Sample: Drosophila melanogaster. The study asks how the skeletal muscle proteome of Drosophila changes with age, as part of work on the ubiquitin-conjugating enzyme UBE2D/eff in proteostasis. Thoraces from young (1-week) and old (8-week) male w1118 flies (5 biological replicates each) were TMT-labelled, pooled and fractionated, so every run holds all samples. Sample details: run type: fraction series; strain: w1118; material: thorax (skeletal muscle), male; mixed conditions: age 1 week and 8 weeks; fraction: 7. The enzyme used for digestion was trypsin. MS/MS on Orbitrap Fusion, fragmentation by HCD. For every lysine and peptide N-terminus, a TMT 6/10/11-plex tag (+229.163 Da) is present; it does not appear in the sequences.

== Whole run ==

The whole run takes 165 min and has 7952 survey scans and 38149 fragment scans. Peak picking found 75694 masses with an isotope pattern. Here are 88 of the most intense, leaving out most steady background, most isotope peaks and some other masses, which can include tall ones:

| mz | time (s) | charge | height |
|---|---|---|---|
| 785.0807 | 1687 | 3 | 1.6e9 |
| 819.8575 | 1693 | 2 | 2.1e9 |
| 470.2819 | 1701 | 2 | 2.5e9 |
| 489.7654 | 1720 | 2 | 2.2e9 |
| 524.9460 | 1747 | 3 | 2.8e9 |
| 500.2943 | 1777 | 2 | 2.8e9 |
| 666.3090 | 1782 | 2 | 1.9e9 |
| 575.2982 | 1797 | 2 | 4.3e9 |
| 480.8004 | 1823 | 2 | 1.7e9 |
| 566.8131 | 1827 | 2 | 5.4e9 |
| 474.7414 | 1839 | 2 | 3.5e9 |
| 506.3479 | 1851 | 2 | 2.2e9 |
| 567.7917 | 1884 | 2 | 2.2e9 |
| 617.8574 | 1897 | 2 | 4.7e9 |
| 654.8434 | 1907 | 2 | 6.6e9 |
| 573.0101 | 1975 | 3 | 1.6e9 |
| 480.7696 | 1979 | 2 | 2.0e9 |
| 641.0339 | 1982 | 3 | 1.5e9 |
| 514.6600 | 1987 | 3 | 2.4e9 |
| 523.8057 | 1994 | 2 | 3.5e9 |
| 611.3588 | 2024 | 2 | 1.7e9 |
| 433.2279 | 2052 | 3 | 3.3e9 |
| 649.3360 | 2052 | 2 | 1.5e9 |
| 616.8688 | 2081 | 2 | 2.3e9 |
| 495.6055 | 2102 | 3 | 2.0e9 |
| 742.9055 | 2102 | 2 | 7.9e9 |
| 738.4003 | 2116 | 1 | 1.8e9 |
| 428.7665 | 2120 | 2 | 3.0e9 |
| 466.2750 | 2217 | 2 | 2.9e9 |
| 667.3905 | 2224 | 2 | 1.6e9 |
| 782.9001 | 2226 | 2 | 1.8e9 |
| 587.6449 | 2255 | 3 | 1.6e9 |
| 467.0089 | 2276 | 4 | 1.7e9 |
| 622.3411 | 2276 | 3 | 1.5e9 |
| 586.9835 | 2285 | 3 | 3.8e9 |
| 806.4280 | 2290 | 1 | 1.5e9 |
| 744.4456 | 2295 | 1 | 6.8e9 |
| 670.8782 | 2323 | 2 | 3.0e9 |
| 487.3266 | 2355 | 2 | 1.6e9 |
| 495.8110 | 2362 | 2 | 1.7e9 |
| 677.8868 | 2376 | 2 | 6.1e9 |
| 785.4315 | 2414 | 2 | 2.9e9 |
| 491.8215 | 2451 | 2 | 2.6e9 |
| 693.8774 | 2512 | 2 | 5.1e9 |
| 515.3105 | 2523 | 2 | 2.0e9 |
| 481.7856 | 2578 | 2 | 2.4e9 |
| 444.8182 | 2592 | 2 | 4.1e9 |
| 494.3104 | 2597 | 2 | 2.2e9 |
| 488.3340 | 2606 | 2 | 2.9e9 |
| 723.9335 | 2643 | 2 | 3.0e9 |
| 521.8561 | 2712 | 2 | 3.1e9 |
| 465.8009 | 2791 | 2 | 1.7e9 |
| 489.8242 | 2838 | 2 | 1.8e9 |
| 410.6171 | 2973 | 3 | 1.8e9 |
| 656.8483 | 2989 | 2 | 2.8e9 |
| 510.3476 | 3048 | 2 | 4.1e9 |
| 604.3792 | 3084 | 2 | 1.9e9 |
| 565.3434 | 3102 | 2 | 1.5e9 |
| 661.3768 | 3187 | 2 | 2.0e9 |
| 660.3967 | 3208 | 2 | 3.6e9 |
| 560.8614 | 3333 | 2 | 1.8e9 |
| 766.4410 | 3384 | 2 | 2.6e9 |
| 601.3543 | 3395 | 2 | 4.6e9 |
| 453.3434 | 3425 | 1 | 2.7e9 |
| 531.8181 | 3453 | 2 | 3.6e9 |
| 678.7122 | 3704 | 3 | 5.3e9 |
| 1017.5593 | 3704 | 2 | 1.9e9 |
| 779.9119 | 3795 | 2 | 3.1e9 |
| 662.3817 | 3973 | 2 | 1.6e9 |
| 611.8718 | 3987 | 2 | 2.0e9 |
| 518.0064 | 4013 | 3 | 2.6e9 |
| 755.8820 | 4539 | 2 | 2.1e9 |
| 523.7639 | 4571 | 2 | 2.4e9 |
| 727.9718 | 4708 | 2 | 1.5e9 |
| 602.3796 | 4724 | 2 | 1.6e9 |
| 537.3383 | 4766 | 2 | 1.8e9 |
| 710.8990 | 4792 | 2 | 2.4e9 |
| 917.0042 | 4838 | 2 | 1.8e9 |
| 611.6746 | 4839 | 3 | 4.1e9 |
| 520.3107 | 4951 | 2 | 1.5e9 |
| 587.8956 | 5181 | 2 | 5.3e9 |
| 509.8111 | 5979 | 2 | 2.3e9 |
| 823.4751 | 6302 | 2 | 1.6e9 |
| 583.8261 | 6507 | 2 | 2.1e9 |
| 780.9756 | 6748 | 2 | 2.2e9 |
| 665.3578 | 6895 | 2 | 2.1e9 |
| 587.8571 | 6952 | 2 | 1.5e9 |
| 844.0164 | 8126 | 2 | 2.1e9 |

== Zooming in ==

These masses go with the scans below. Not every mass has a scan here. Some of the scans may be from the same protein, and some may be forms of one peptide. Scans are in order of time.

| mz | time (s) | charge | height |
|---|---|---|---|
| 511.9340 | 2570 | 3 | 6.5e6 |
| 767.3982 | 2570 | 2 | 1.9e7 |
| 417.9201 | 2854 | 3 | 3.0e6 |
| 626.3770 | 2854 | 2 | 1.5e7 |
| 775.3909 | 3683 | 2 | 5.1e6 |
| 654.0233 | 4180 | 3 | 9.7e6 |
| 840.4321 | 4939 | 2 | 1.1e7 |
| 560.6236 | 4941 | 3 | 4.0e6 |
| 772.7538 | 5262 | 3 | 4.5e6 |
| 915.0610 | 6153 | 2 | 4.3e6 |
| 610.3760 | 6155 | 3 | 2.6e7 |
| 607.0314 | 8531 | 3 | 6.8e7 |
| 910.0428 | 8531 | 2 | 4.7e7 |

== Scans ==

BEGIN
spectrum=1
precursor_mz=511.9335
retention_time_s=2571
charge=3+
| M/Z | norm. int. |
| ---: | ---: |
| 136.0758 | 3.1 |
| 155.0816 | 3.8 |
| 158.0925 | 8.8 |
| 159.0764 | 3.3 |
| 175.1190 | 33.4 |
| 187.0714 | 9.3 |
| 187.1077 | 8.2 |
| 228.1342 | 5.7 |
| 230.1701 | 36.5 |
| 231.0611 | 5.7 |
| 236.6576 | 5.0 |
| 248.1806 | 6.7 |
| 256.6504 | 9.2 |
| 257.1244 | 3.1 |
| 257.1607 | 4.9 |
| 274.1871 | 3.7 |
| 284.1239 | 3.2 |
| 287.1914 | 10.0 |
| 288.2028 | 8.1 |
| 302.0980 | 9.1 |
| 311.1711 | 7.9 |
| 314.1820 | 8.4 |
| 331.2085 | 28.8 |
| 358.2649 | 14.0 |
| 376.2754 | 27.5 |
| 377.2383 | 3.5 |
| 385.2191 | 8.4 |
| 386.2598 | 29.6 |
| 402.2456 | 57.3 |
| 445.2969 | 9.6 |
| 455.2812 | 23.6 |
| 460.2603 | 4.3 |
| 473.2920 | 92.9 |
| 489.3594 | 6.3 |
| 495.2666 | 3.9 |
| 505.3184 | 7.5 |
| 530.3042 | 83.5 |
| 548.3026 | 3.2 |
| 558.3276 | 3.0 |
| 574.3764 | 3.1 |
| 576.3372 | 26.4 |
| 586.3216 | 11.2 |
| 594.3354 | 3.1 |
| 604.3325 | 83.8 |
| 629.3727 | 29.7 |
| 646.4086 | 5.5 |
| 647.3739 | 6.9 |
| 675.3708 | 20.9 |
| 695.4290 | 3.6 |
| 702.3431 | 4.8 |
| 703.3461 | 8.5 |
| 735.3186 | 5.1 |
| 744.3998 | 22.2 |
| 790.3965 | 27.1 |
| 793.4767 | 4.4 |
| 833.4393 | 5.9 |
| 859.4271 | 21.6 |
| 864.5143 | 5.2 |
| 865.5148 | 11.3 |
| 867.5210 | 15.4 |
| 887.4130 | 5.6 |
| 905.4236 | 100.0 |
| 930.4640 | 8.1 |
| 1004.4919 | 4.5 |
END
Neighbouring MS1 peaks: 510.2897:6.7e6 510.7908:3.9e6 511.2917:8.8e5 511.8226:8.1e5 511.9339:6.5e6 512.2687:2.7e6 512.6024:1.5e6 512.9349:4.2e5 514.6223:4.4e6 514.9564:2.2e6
Candidates, best first:
  GVSMADDVQAGVR - 99%
Protein: RE58036p (BcDNA:RH51268, Q9VW17)
Matched peaks: 158.0925 [y1-NH3], 159.0764 [AD-CO internal], 175.1190 [y1], 187.0714 [AD internal], 187.1077 [VS internal], 228.1342 [VQ internal], 230.1701 [tag ion], 231.0611 [DD internal], 257.1244 [QAG internal], 257.1607 [y2-NH3], 274.1871 [y2], 287.1914 [b1], 302.0980 [ADD internal], 314.1820 [y3-NH3], 331.2085 [y3], 358.2649 [a2], 385.2191 [y4-NH3], 386.2598 [b2], 402.2456 [y4], 445.2969 [a3], 455.2812 [b3-H2O], 473.2920 [b3], 530.3042 [y5], 576.3372 [a4], 586.3216 [b4-H2O], 604.3325 [b4], 629.3727 [y6], 647.3739 [a5], 675.3708 [b5], 744.3998 [y7], 790.3965 [b6], 859.4271 [y8], 887.4130 [b7-H2O], 905.4236 [b7], 930.4640 [y9], 1004.4919 [b8]

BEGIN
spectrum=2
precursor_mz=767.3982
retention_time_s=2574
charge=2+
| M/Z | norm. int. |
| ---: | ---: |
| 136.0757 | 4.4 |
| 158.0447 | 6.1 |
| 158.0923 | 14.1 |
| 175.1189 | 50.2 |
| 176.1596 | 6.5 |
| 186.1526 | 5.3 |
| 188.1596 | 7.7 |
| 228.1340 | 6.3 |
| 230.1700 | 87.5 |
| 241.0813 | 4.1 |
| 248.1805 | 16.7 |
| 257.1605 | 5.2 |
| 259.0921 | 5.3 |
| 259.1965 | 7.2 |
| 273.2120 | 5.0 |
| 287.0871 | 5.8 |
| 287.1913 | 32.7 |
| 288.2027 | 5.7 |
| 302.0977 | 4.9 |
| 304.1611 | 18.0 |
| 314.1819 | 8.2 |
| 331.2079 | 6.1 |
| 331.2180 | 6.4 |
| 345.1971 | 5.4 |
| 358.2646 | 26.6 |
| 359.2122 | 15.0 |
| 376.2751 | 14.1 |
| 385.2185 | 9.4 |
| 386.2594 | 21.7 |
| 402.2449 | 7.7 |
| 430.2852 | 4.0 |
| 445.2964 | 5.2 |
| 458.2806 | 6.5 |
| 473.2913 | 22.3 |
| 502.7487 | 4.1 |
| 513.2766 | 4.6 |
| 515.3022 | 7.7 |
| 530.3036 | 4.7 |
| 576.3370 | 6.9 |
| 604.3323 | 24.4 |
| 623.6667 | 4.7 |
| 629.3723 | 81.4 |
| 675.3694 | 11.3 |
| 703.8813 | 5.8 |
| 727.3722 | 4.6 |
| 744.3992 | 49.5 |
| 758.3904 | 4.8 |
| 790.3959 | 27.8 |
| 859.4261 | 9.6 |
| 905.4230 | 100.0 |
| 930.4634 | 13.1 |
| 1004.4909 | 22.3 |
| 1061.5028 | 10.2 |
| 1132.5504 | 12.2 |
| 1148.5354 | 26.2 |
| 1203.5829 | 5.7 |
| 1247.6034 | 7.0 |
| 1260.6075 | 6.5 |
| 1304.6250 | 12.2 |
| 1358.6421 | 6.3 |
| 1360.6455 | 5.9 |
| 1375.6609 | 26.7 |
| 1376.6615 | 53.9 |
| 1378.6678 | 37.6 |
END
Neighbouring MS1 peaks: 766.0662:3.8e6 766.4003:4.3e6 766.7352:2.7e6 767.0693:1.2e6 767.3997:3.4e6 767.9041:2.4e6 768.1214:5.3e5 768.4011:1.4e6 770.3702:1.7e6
The same neutral mass as scan 1, at another charge and at about the same time. The peaks in common include that scan's y1, y3, y4, y5, y6, y7, y8 and y9.
Candidates, best first:
  GVSMADDVQAGVR - 99%
Protein: RE58036p (BcDNA:RH51268, Q9VW17)
Matched peaks: 158.0923 [y1-NH3], 175.1189 [y1], 228.1340 [VQ internal], 230.1700 [tag ion], 257.1605 [y2-NH3], 259.1965 [a1], 287.1913 [b1], 302.0977 [ADD internal], 314.1819 [y3-NH3], 331.2079 [y3], 358.2646 [a2], 385.2185 [y4-NH3], 386.2594 [b2], 402.2449 [y4], 445.2964 [a3], 473.2913 [b3], 513.2766 [y5-NH3], 530.3036 [y5], 576.3370 [a4], 604.3323 [b4], 629.3723 [y6], 675.3694 [b5], 727.3722 [y7-NH3], 744.3992 [y7], 758.3904 [parent-H2O++], 790.3959 [b6], 859.4261 [y8], 905.4230 [b7], 930.4634 [y9], 1004.4909 [b8], 1061.5028 [y10], 1132.5504 [b9], 1148.5354 [y11], 1203.5829 [b10], 1247.6034 [y12], 1260.6075 [b11]

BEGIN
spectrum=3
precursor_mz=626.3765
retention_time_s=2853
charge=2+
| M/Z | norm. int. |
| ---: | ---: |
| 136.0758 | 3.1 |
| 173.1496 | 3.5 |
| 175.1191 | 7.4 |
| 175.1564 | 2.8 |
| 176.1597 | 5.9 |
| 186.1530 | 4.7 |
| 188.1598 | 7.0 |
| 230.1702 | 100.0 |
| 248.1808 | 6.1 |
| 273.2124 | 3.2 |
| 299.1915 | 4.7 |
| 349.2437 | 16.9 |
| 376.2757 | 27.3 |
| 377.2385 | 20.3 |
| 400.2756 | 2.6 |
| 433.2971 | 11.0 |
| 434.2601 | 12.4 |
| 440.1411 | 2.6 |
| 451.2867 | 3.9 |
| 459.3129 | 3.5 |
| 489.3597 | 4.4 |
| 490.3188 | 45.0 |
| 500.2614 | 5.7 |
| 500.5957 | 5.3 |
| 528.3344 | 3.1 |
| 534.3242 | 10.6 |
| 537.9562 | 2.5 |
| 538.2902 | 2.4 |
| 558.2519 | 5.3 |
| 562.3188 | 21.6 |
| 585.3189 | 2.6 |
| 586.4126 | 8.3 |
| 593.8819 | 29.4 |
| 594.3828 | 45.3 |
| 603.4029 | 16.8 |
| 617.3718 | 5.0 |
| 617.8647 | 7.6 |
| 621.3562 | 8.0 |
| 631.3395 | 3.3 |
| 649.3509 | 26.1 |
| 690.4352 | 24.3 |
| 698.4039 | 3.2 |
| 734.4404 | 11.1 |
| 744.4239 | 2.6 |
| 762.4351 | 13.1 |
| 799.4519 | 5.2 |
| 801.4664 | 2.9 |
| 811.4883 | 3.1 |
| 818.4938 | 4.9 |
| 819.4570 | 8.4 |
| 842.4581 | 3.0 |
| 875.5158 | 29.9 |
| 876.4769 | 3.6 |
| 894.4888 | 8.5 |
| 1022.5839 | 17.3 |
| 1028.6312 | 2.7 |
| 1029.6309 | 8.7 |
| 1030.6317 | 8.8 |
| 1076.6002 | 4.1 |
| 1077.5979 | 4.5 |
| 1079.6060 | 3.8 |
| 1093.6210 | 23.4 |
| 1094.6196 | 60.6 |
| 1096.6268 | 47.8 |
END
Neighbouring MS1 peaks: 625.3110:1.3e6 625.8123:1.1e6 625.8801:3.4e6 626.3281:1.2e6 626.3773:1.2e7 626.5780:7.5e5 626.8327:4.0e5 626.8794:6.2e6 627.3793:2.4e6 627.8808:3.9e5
Candidates, best first:
  FGQSIGGK - 99%
Protein: Kazachoc, isoform G (kcc, A0A0B4LGD3)
Matched peaks: 230.1702 [tag ion], 349.2437 [a1], 376.2757 [y1], 377.2385 [b1], 433.2971 [y2], 434.2601 [b2], 490.3188 [y3], 534.3242 [a3], 562.3188 [b3], 603.4029 [y4], 617.3718 [parent-H2O++], 617.8647 [parent-NH3++], 621.3562 [a4], 631.3395 [b4-H2O], 649.3509 [b4], 690.4352 [y5], 734.4404 [a5], 744.4239 [b5-H2O], 762.4351 [b5], 801.4664 [y6-NH3], 818.4938 [y6], 819.4570 [b6], 875.5158 [y7], 876.4769 [b7]

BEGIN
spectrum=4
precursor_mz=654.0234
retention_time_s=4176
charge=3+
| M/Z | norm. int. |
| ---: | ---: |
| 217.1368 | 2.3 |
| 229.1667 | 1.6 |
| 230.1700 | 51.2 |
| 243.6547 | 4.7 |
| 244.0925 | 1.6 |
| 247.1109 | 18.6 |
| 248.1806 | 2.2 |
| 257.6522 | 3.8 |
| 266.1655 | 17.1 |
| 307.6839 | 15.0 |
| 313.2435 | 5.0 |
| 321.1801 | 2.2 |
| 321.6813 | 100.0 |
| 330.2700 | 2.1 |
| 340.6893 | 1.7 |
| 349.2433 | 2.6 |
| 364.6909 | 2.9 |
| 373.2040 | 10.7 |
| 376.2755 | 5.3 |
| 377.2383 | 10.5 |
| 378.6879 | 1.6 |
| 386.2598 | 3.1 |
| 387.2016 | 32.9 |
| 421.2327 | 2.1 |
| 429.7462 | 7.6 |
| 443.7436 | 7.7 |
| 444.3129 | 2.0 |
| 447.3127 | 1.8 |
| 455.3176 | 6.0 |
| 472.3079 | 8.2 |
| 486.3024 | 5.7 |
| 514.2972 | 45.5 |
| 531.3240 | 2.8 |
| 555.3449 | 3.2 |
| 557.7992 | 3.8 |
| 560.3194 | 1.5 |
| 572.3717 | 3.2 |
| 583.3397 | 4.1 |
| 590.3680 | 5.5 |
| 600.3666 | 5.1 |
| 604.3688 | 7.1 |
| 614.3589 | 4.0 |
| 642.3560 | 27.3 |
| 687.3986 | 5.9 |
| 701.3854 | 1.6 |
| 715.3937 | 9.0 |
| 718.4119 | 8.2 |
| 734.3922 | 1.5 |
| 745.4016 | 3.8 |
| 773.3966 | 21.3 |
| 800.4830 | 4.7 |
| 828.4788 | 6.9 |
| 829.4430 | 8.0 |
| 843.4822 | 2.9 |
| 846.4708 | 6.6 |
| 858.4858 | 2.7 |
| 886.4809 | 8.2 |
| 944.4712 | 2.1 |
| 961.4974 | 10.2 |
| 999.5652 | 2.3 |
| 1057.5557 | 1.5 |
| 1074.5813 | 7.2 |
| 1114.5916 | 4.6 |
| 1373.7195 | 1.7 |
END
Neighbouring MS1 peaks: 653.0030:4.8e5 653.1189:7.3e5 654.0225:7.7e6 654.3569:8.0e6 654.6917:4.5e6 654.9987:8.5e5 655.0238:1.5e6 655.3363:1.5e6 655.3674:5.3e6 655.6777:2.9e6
Candidates, best first:
  FHQMILDQNKPM - 99%
Protein: Bis(5'-nucleosyl)-tetraphosphatase [asymmetrical] (CG31713, Q4V6G5)
Matched peaks: 230.1700 [tag ion], 244.0925 [DQ internal], 247.1109 [y2], 257.6522 [b2++], 321.6813 [b3++], 349.2433 [a1], 377.2383 [b1], 378.6879 [b4-NH3++], 387.2016 [b4++], 443.7436 [b5++], 444.3129 [NK-CO internal], 455.3176 [KP internal], 472.3079 [NK internal], 486.3024 [a2], 514.2972 [b2], 557.7992 [b7++], 600.3666 [QNK internal], 604.3688 [y3], 614.3589 [a3], 642.3560 [b3], 701.3854 [y4-NH3], 715.3937 [DQNK internal], 718.4119 [y4], 745.4016 [a4], 773.3966 [b4], 829.4430 [y5-NH3], 846.4708 [y5], 858.4858 [a5], 886.4809 [b5], 944.4712 [y6-NH3], 961.4974 [y6], 999.5652 [b6], 1057.5557 [y7-NH3], 1074.5813 [y7], 1114.5916 [b7]

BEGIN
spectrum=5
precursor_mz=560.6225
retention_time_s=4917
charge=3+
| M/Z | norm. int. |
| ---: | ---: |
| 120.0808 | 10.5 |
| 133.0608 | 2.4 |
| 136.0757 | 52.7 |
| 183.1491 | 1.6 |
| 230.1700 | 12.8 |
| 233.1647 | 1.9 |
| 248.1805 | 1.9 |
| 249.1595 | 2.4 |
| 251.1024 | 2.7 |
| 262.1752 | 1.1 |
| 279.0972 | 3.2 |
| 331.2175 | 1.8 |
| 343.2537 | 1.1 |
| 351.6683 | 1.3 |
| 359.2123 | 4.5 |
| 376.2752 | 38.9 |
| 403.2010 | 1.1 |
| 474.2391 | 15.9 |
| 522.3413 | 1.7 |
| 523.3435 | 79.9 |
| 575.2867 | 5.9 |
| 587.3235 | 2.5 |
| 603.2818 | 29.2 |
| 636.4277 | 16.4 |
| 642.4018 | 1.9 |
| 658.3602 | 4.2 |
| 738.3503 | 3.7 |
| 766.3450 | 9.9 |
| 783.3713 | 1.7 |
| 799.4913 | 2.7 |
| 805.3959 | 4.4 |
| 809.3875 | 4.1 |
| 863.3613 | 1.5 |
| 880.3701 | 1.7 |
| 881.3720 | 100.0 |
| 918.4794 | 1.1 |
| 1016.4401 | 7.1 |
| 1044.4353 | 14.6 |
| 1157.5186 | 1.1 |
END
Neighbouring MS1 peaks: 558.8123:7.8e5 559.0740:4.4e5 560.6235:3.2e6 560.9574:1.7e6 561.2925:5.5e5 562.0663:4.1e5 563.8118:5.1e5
Candidates, best first:
  EDEYDYLFK - 99%
Protein: RH21315p (Rab11, Q8IGH2)
Matched peaks: 120.0808 [F immonium], 136.0757 [Y immonium], 230.1700 [tag ion], 251.1024 [YD-CO internal], 262.1752 [y2++], 279.0972 [YD internal], 331.2175 [a1], 359.2123 [b1], 376.2752 [y1], 474.2391 [b2], 523.3435 [y2], 575.2867 [a3], 603.2818 [b3], 636.4277 [y3], 738.3503 [a4], 766.3450 [b4], 799.4913 [y4], 863.3613 [b5-H2O], 881.3720 [b5], 1016.4401 [a6], 1044.4353 [b6], 1157.5186 [b7]

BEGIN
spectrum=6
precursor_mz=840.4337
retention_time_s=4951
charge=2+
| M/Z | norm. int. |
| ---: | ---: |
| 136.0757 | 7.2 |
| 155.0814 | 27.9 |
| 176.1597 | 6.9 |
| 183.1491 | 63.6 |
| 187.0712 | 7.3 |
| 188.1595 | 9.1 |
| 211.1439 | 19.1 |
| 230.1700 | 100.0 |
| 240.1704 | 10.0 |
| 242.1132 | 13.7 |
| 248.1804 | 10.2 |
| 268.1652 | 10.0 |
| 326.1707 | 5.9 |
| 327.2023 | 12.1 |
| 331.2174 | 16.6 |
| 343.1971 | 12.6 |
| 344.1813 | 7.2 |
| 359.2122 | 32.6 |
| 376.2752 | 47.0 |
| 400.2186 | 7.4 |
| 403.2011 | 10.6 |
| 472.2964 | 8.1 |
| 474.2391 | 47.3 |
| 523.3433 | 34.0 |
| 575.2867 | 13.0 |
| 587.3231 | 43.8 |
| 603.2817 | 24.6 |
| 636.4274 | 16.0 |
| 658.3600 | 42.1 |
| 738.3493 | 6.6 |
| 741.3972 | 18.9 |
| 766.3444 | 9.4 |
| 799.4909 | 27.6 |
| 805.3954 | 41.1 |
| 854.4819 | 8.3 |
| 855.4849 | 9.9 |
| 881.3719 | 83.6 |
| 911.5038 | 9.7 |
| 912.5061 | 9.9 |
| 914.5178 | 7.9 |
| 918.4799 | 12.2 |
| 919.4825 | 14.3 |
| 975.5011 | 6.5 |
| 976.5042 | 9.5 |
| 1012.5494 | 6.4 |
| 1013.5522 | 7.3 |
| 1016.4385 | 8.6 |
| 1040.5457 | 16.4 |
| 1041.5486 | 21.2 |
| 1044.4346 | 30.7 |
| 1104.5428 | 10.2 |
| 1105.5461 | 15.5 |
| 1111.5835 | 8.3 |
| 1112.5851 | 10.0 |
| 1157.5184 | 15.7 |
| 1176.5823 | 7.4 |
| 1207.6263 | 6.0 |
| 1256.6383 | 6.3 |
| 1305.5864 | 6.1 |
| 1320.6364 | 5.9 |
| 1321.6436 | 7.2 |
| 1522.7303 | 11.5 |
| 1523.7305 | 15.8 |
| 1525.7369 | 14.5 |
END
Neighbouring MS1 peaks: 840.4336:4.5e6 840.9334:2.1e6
Same neutral mass as scan 5, at another charge. Shared peaks include scan 5's b4, b5, b6, b7, y1, y2, y3 and y4.
Candidates, best first:
  EDEYDYLFK - 99%
Protein: RH21315p (Rab11, Q8IGH2)
Matched peaks: 136.0757 [Y immonium], 230.1700 [tag ion], 331.2174 [a1], 359.2122 [b1], 376.2752 [y1], 474.2391 [b2], 523.3433 [y2], 575.2867 [a3], 603.2817 [b3], 636.4274 [y3], 738.3493 [a4], 766.3444 [b4], 799.4909 [y4], 881.3719 [b5], 914.5178 [y5], 1016.4385 [a6], 1044.4346 [b6], 1157.5184 [b7], 1321.6436 [y8]

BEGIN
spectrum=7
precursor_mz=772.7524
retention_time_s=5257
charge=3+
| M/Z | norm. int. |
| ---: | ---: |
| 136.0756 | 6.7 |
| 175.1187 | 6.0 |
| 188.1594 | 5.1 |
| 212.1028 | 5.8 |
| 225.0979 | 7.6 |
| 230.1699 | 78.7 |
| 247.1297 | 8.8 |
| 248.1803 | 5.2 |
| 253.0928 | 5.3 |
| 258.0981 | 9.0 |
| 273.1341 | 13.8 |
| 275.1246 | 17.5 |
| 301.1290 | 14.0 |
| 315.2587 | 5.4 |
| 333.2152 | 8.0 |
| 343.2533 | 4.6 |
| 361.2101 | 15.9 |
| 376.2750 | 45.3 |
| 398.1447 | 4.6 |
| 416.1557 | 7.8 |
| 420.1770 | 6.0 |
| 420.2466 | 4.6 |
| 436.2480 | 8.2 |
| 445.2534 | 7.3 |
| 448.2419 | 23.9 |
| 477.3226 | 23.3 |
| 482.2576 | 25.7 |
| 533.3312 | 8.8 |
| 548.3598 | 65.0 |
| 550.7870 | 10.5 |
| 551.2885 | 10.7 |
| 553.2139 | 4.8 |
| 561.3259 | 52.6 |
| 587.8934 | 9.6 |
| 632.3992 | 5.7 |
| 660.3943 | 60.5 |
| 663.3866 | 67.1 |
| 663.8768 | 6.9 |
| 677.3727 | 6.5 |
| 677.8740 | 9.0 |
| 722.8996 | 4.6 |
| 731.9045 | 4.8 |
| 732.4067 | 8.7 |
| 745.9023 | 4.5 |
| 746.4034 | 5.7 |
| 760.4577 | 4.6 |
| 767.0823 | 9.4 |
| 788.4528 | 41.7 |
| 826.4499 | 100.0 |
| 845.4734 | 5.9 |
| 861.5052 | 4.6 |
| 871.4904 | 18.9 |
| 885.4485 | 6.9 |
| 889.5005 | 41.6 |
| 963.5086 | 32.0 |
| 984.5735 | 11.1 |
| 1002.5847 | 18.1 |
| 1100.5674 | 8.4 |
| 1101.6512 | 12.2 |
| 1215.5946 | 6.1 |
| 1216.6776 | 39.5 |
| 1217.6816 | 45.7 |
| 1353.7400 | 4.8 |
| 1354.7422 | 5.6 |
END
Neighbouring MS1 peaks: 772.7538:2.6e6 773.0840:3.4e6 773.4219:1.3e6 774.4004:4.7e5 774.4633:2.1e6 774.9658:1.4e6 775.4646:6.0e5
Candidates, best first:
  MSLVQTIVDHHYDATK - 99%
Protein: Kazachoc, isoform G (kcc, A0A0B4LGD3)
Matched peaks: 136.0756 [Y immonium], 225.0979 [DH-CO internal], 230.1699 [tag ion], 247.1297 [HH-CO internal], 253.0928 [DH internal], 273.1341 [HY-CO internal], 275.1246 [HH internal], 301.1290 [HY internal], 333.2152 [a1], 361.2101 [b1], 376.2750 [y1], 416.1557 [HYD internal], 420.2466 [a2], 448.2419 [b2], 477.3226 [y2], 482.2576 [y6++], 533.3312 [a3], 548.3598 [y3], 550.7870 [y7++], 551.2885 [y7++ isotope], 553.2139 [DHHY internal], 561.3259 [b3], 632.3992 [a4], 660.3943 [b4], 663.3866 [y4], 677.3727 [b10++], 677.8740 [b10++ isotope], 745.9023 [b11++], 746.4034 [b11++ isotope], 760.4577 [a5], 767.0823 [parent-NH3+++], 788.4528 [b5], 826.4499 [y5], 861.5052 [a6], 871.4904 [b6-H2O], 889.5005 [b6], 963.5086 [y6], 984.5735 [b7-H2O], 1002.5847 [b7], 1100.5674 [y7], 1101.6512 [b8], 1215.5946 [y8], 1216.6776 [b9], 1217.6816 [b9 isotope], 1353.7400 [b10], 1354.7422 [b10 isotope]

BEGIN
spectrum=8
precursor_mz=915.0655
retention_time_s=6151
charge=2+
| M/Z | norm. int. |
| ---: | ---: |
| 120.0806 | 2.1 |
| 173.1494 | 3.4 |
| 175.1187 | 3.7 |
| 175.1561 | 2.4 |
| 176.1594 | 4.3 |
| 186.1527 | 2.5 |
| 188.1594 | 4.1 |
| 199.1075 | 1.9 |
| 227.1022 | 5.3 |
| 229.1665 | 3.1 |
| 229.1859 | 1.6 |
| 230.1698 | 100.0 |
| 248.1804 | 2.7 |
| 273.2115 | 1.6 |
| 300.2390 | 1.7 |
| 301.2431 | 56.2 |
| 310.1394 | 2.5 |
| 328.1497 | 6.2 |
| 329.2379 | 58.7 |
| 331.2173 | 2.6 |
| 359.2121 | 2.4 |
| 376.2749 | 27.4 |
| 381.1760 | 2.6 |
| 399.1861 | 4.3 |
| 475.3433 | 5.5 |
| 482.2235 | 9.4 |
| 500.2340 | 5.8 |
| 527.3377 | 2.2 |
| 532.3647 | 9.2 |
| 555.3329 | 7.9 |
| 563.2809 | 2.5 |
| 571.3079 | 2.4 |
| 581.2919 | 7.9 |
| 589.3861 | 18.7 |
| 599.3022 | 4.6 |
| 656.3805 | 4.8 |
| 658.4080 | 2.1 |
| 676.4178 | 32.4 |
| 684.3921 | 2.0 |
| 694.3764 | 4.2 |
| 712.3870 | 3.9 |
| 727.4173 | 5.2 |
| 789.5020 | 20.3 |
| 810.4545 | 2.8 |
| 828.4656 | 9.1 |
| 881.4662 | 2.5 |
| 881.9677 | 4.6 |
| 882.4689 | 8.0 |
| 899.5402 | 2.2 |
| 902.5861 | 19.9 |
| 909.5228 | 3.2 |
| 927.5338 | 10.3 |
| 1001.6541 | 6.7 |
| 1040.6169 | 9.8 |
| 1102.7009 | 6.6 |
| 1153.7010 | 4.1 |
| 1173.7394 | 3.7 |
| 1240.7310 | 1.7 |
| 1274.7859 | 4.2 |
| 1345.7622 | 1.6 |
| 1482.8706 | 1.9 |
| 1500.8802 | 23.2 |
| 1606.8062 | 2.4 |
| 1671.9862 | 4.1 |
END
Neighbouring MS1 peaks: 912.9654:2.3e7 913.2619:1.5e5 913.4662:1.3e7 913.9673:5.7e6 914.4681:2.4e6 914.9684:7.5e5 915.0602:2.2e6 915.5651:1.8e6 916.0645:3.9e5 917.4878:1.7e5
Candidates, best first:
  VPETATVLLSGGVK - 99%
Protein: TRPL translocation defect protein 14 (Ttd14, Q7K556)
Matched peaks: 199.1075 [PE-CO internal], 227.1022 [PE internal], 230.1698 [tag ion], 301.2431 [a1], 310.1394 [PET-H2O internal], 328.1497 [PET internal], 329.2379 [b1], 376.2749 [y1], 399.1861 [PETA internal], 475.3433 [y2], 500.2340 [PETAT internal], 527.3377 [a3], 532.3647 [y3], 555.3329 [b3], 589.3861 [y4], 599.3022 [PETATV internal], 656.3805 [b4], 658.4080 [y5-H2O], 676.4178 [y5], 727.4173 [b5], 789.5020 [y6], 810.4545 [b6-H2O], 828.4656 [b6], 899.5402 [a7], 902.5861 [y7], 909.5228 [b7-H2O], 927.5338 [b7], 1001.6541 [y8], 1040.6169 [b8], 1102.7009 [y9], 1153.7010 [b9], 1173.7394 [y10], 1240.7310 [b10], 1274.7859 [y11], 1482.8706 [y13-H2O], 1500.8802 [y13]

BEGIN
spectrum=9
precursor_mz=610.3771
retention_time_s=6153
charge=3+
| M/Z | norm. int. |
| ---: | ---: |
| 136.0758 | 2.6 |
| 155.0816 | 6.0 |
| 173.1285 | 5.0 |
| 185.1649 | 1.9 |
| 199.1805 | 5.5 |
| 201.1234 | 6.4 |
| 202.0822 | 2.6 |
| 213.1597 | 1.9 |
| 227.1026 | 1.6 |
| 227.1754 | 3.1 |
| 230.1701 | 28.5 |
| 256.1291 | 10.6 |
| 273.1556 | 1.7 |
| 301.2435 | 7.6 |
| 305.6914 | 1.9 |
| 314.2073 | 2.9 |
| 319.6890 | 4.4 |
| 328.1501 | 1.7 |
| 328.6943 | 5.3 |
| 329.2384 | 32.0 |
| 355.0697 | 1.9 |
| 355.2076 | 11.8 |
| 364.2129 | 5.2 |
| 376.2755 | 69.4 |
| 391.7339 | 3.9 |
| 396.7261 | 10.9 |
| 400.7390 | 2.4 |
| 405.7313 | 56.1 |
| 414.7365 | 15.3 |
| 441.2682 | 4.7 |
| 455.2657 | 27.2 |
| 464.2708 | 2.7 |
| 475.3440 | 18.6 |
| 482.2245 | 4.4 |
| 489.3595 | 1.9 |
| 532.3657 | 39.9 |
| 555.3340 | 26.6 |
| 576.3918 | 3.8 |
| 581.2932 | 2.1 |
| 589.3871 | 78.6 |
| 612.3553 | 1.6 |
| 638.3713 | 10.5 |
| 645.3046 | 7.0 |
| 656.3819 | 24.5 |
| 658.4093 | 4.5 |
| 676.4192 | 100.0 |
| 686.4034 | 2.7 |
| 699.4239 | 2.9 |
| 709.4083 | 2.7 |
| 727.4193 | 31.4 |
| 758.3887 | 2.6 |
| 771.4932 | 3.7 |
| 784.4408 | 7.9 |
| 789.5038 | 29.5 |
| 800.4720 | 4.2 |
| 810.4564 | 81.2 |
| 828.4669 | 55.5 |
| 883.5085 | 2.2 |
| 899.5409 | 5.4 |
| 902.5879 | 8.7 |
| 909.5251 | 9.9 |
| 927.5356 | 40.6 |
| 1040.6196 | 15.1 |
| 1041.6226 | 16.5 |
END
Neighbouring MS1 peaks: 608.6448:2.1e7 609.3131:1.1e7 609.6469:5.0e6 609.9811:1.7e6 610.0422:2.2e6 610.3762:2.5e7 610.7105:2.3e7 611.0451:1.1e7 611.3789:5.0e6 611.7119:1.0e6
Same neutral mass as scan 8, in a different charge state and at about the same time. The peaks in common include scan 8's b8, y1, y2, y3, y4, y5, y6 and y7.
Candidates, best first:
  VPETATVLLSGGVK - 99%
Protein: TRPL translocation defect protein 14 (Ttd14, Q7K556)
Matched peaks: 173.1285 [TV-CO internal], 185.1649 [VL-CO internal], 199.1805 [LL-CO internal], 201.1234 [TV internal], 202.0822 [SGG internal], 213.1597 [VL internal], 227.1026 [PE internal], 227.1754 [LL internal], 230.1701 [tag ion], 301.2435 [a1], 314.2073 [TVL internal], 328.1501 [PET internal], 329.2384 [b1], 376.2755 [y1], 475.3440 [y2], 532.3657 [y3], 555.3340 [b3], 589.3871 [y4], 638.3713 [b4-H2O], 656.3819 [b4], 658.4093 [y5-H2O], 676.4192 [y5], 699.4239 [a5], 709.4083 [b5-H2O], 727.4193 [b5], 771.4932 [y6-H2O], 789.5038 [y6], 800.4720 [a6], 810.4564 [b6-H2O], 828.4669 [b6], 899.5409 [a7], 902.5879 [y7], 909.5251 [b7-H2O], 927.5356 [b7], 1040.6196 [b8], 1041.6226 [b8 isotope]

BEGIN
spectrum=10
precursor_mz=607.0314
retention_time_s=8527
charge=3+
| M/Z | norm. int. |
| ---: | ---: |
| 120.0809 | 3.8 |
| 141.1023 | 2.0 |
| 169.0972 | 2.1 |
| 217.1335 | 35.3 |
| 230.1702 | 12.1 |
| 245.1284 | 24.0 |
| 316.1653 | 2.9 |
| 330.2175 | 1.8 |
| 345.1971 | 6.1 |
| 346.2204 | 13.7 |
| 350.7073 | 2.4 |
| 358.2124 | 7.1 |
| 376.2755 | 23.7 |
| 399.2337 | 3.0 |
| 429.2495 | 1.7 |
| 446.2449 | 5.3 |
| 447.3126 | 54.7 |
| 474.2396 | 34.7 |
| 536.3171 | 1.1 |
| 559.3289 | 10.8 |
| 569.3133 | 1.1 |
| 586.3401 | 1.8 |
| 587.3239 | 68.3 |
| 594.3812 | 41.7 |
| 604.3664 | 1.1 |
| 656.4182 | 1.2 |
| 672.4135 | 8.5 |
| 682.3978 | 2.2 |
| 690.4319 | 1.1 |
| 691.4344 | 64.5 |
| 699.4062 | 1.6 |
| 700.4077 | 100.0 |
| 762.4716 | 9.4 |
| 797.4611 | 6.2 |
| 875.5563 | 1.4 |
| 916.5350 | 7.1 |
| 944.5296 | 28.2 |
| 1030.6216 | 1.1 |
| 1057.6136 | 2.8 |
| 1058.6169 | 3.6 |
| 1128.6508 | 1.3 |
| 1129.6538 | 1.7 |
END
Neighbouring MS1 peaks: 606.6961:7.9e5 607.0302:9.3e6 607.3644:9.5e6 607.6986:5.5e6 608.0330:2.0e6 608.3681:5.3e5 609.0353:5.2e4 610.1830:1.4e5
Candidates, best first:
  DEIIPFLAPFAK - 99%
Protein: Kazachoc, isoform G (kcc, A0A0B4LGD3)
Matched peaks: 120.0809 [F immonium], 141.1023 [AP-CO internal], 169.0972 [AP internal], 217.1335 [PF-CO internal], 230.1702 [tag ion], 245.1284 [PF internal], 316.1653 [APF internal], 345.1971 [b1], 346.2204 [y4++], 358.2124 [IPF internal], 376.2755 [y1], 429.2495 [PFLA internal], 446.2449 [a2], 447.3126 [y2], 474.2396 [b2], 559.3289 [a3], 569.3133 [b3-H2O], 587.3239 [b3], 594.3812 [y3], 672.4135 [a4], 682.3978 [b4-H2O], 691.4344 [y4], 700.4077 [b4], 762.4716 [y5], 797.4611 [b5], 875.5563 [y6], 916.5350 [a6], 944.5296 [b6], 1057.6136 [b7], 1058.6169 [b7 isotope], 1128.6508 [b8], 1129.6538 [b8 isotope]

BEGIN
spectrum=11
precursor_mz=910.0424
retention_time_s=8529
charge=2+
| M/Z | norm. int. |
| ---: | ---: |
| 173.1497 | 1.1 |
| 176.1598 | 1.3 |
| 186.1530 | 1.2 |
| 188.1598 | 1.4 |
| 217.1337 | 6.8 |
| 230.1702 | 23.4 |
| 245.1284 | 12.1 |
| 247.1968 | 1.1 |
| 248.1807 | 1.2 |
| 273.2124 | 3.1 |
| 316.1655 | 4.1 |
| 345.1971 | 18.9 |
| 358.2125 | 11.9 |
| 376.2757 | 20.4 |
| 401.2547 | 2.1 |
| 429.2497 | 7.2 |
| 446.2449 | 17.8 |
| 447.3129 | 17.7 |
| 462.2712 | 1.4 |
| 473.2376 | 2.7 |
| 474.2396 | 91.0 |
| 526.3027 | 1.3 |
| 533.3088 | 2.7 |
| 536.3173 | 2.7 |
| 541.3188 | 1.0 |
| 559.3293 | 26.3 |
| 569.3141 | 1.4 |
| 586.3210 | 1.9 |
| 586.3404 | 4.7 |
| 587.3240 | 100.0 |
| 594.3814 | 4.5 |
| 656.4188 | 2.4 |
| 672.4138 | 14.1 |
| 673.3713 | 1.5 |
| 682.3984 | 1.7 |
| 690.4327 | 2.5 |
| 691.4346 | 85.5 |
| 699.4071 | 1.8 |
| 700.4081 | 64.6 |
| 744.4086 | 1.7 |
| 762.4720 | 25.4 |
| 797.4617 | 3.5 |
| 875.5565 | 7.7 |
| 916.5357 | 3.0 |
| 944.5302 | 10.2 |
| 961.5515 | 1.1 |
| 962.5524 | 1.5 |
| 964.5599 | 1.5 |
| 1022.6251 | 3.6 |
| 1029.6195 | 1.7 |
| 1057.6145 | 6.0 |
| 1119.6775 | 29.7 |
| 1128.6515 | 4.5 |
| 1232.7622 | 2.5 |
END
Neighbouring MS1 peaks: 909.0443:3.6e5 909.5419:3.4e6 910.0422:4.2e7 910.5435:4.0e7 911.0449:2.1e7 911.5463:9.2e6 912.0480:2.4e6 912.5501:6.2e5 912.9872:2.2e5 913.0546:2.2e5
Same neutral mass as scan 10, at another charge and at about the same time. Recurring here: that scan's b7, b8, y1, y2, y3, y4, y5 and y6.
Candidates, best first:
  DEIIPFLAPFAK - 99%
Protein: Kazachoc, isoform G (kcc, A0A0B4LGD3)
Matched peaks: 217.1337 [PF-CO internal], 230.1702 [tag ion], 245.1284 [PF internal], 316.1655 [APF internal], 345.1971 [b1], 358.2125 [IPF internal], 376.2757 [y1], 429.2497 [PFLA internal], 446.2449 [a2], 447.3129 [y2], 474.2396 [b2], 526.3027 [PFLAP internal], 559.3293 [a3], 569.3141 [b3-H2O], 587.3240 [b3], 594.3814 [y3], 672.4138 [a4], 673.3713 [PFLAPF internal], 682.3984 [b4-H2O], 691.4346 [y4], 700.4081 [b4], 762.4720 [y5], 797.4617 [b5], 875.5565 [y6], 916.5357 [a6], 944.5302 [b6], 1022.6251 [y7], 1029.6195 [a7], 1057.6145 [b7], 1119.6775 [y8], 1128.6515 [b8], 1232.7622 [y9]

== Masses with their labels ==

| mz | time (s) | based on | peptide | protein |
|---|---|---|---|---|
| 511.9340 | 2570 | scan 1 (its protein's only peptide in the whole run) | GVSMADDVQAGVR | RE58036p (Q9VW17) (rests on one peptide) |
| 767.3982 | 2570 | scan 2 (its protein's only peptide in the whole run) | GVSMADDVQAGVR | RE58036p (Q9VW17) (rests on one peptide) |
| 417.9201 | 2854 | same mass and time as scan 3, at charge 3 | FGQSIGGK | kcc |
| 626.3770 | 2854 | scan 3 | FGQSIGGK | kcc |
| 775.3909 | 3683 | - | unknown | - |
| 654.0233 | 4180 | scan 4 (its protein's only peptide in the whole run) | FHQMILDQNKPM | Bis(5'-nucleosyl)-tetraphosphatase [asymmetrical] (Q4V6G5) (rests on one peptide) |
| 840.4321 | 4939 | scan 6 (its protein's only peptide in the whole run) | EDEYDYLFK | Rab11 (rests on one peptide) |
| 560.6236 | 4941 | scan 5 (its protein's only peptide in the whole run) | EDEYDYLFK | Rab11 (rests on one peptide) |
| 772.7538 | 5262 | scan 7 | MSLVQTIVDHHYDATK | kcc |
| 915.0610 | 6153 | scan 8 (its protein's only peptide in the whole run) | VPETATVLLSGGVK | Ttd14 (rests on one peptide) |
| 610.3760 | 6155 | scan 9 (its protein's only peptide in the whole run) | VPETATVLLSGGVK | Ttd14 (rests on one peptide) |
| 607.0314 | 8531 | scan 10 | DEIIPFLAPFAK | kcc |
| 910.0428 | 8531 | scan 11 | DEIIPFLAPFAK | kcc |

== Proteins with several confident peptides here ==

- Scans 3, 7, 10 and 11: 3 peptides of Kazachoc, isoform G (kcc, A0A0B4LGD3). These scans cover residues 446-453, 496-507 and 923-938 of its 1077 residues.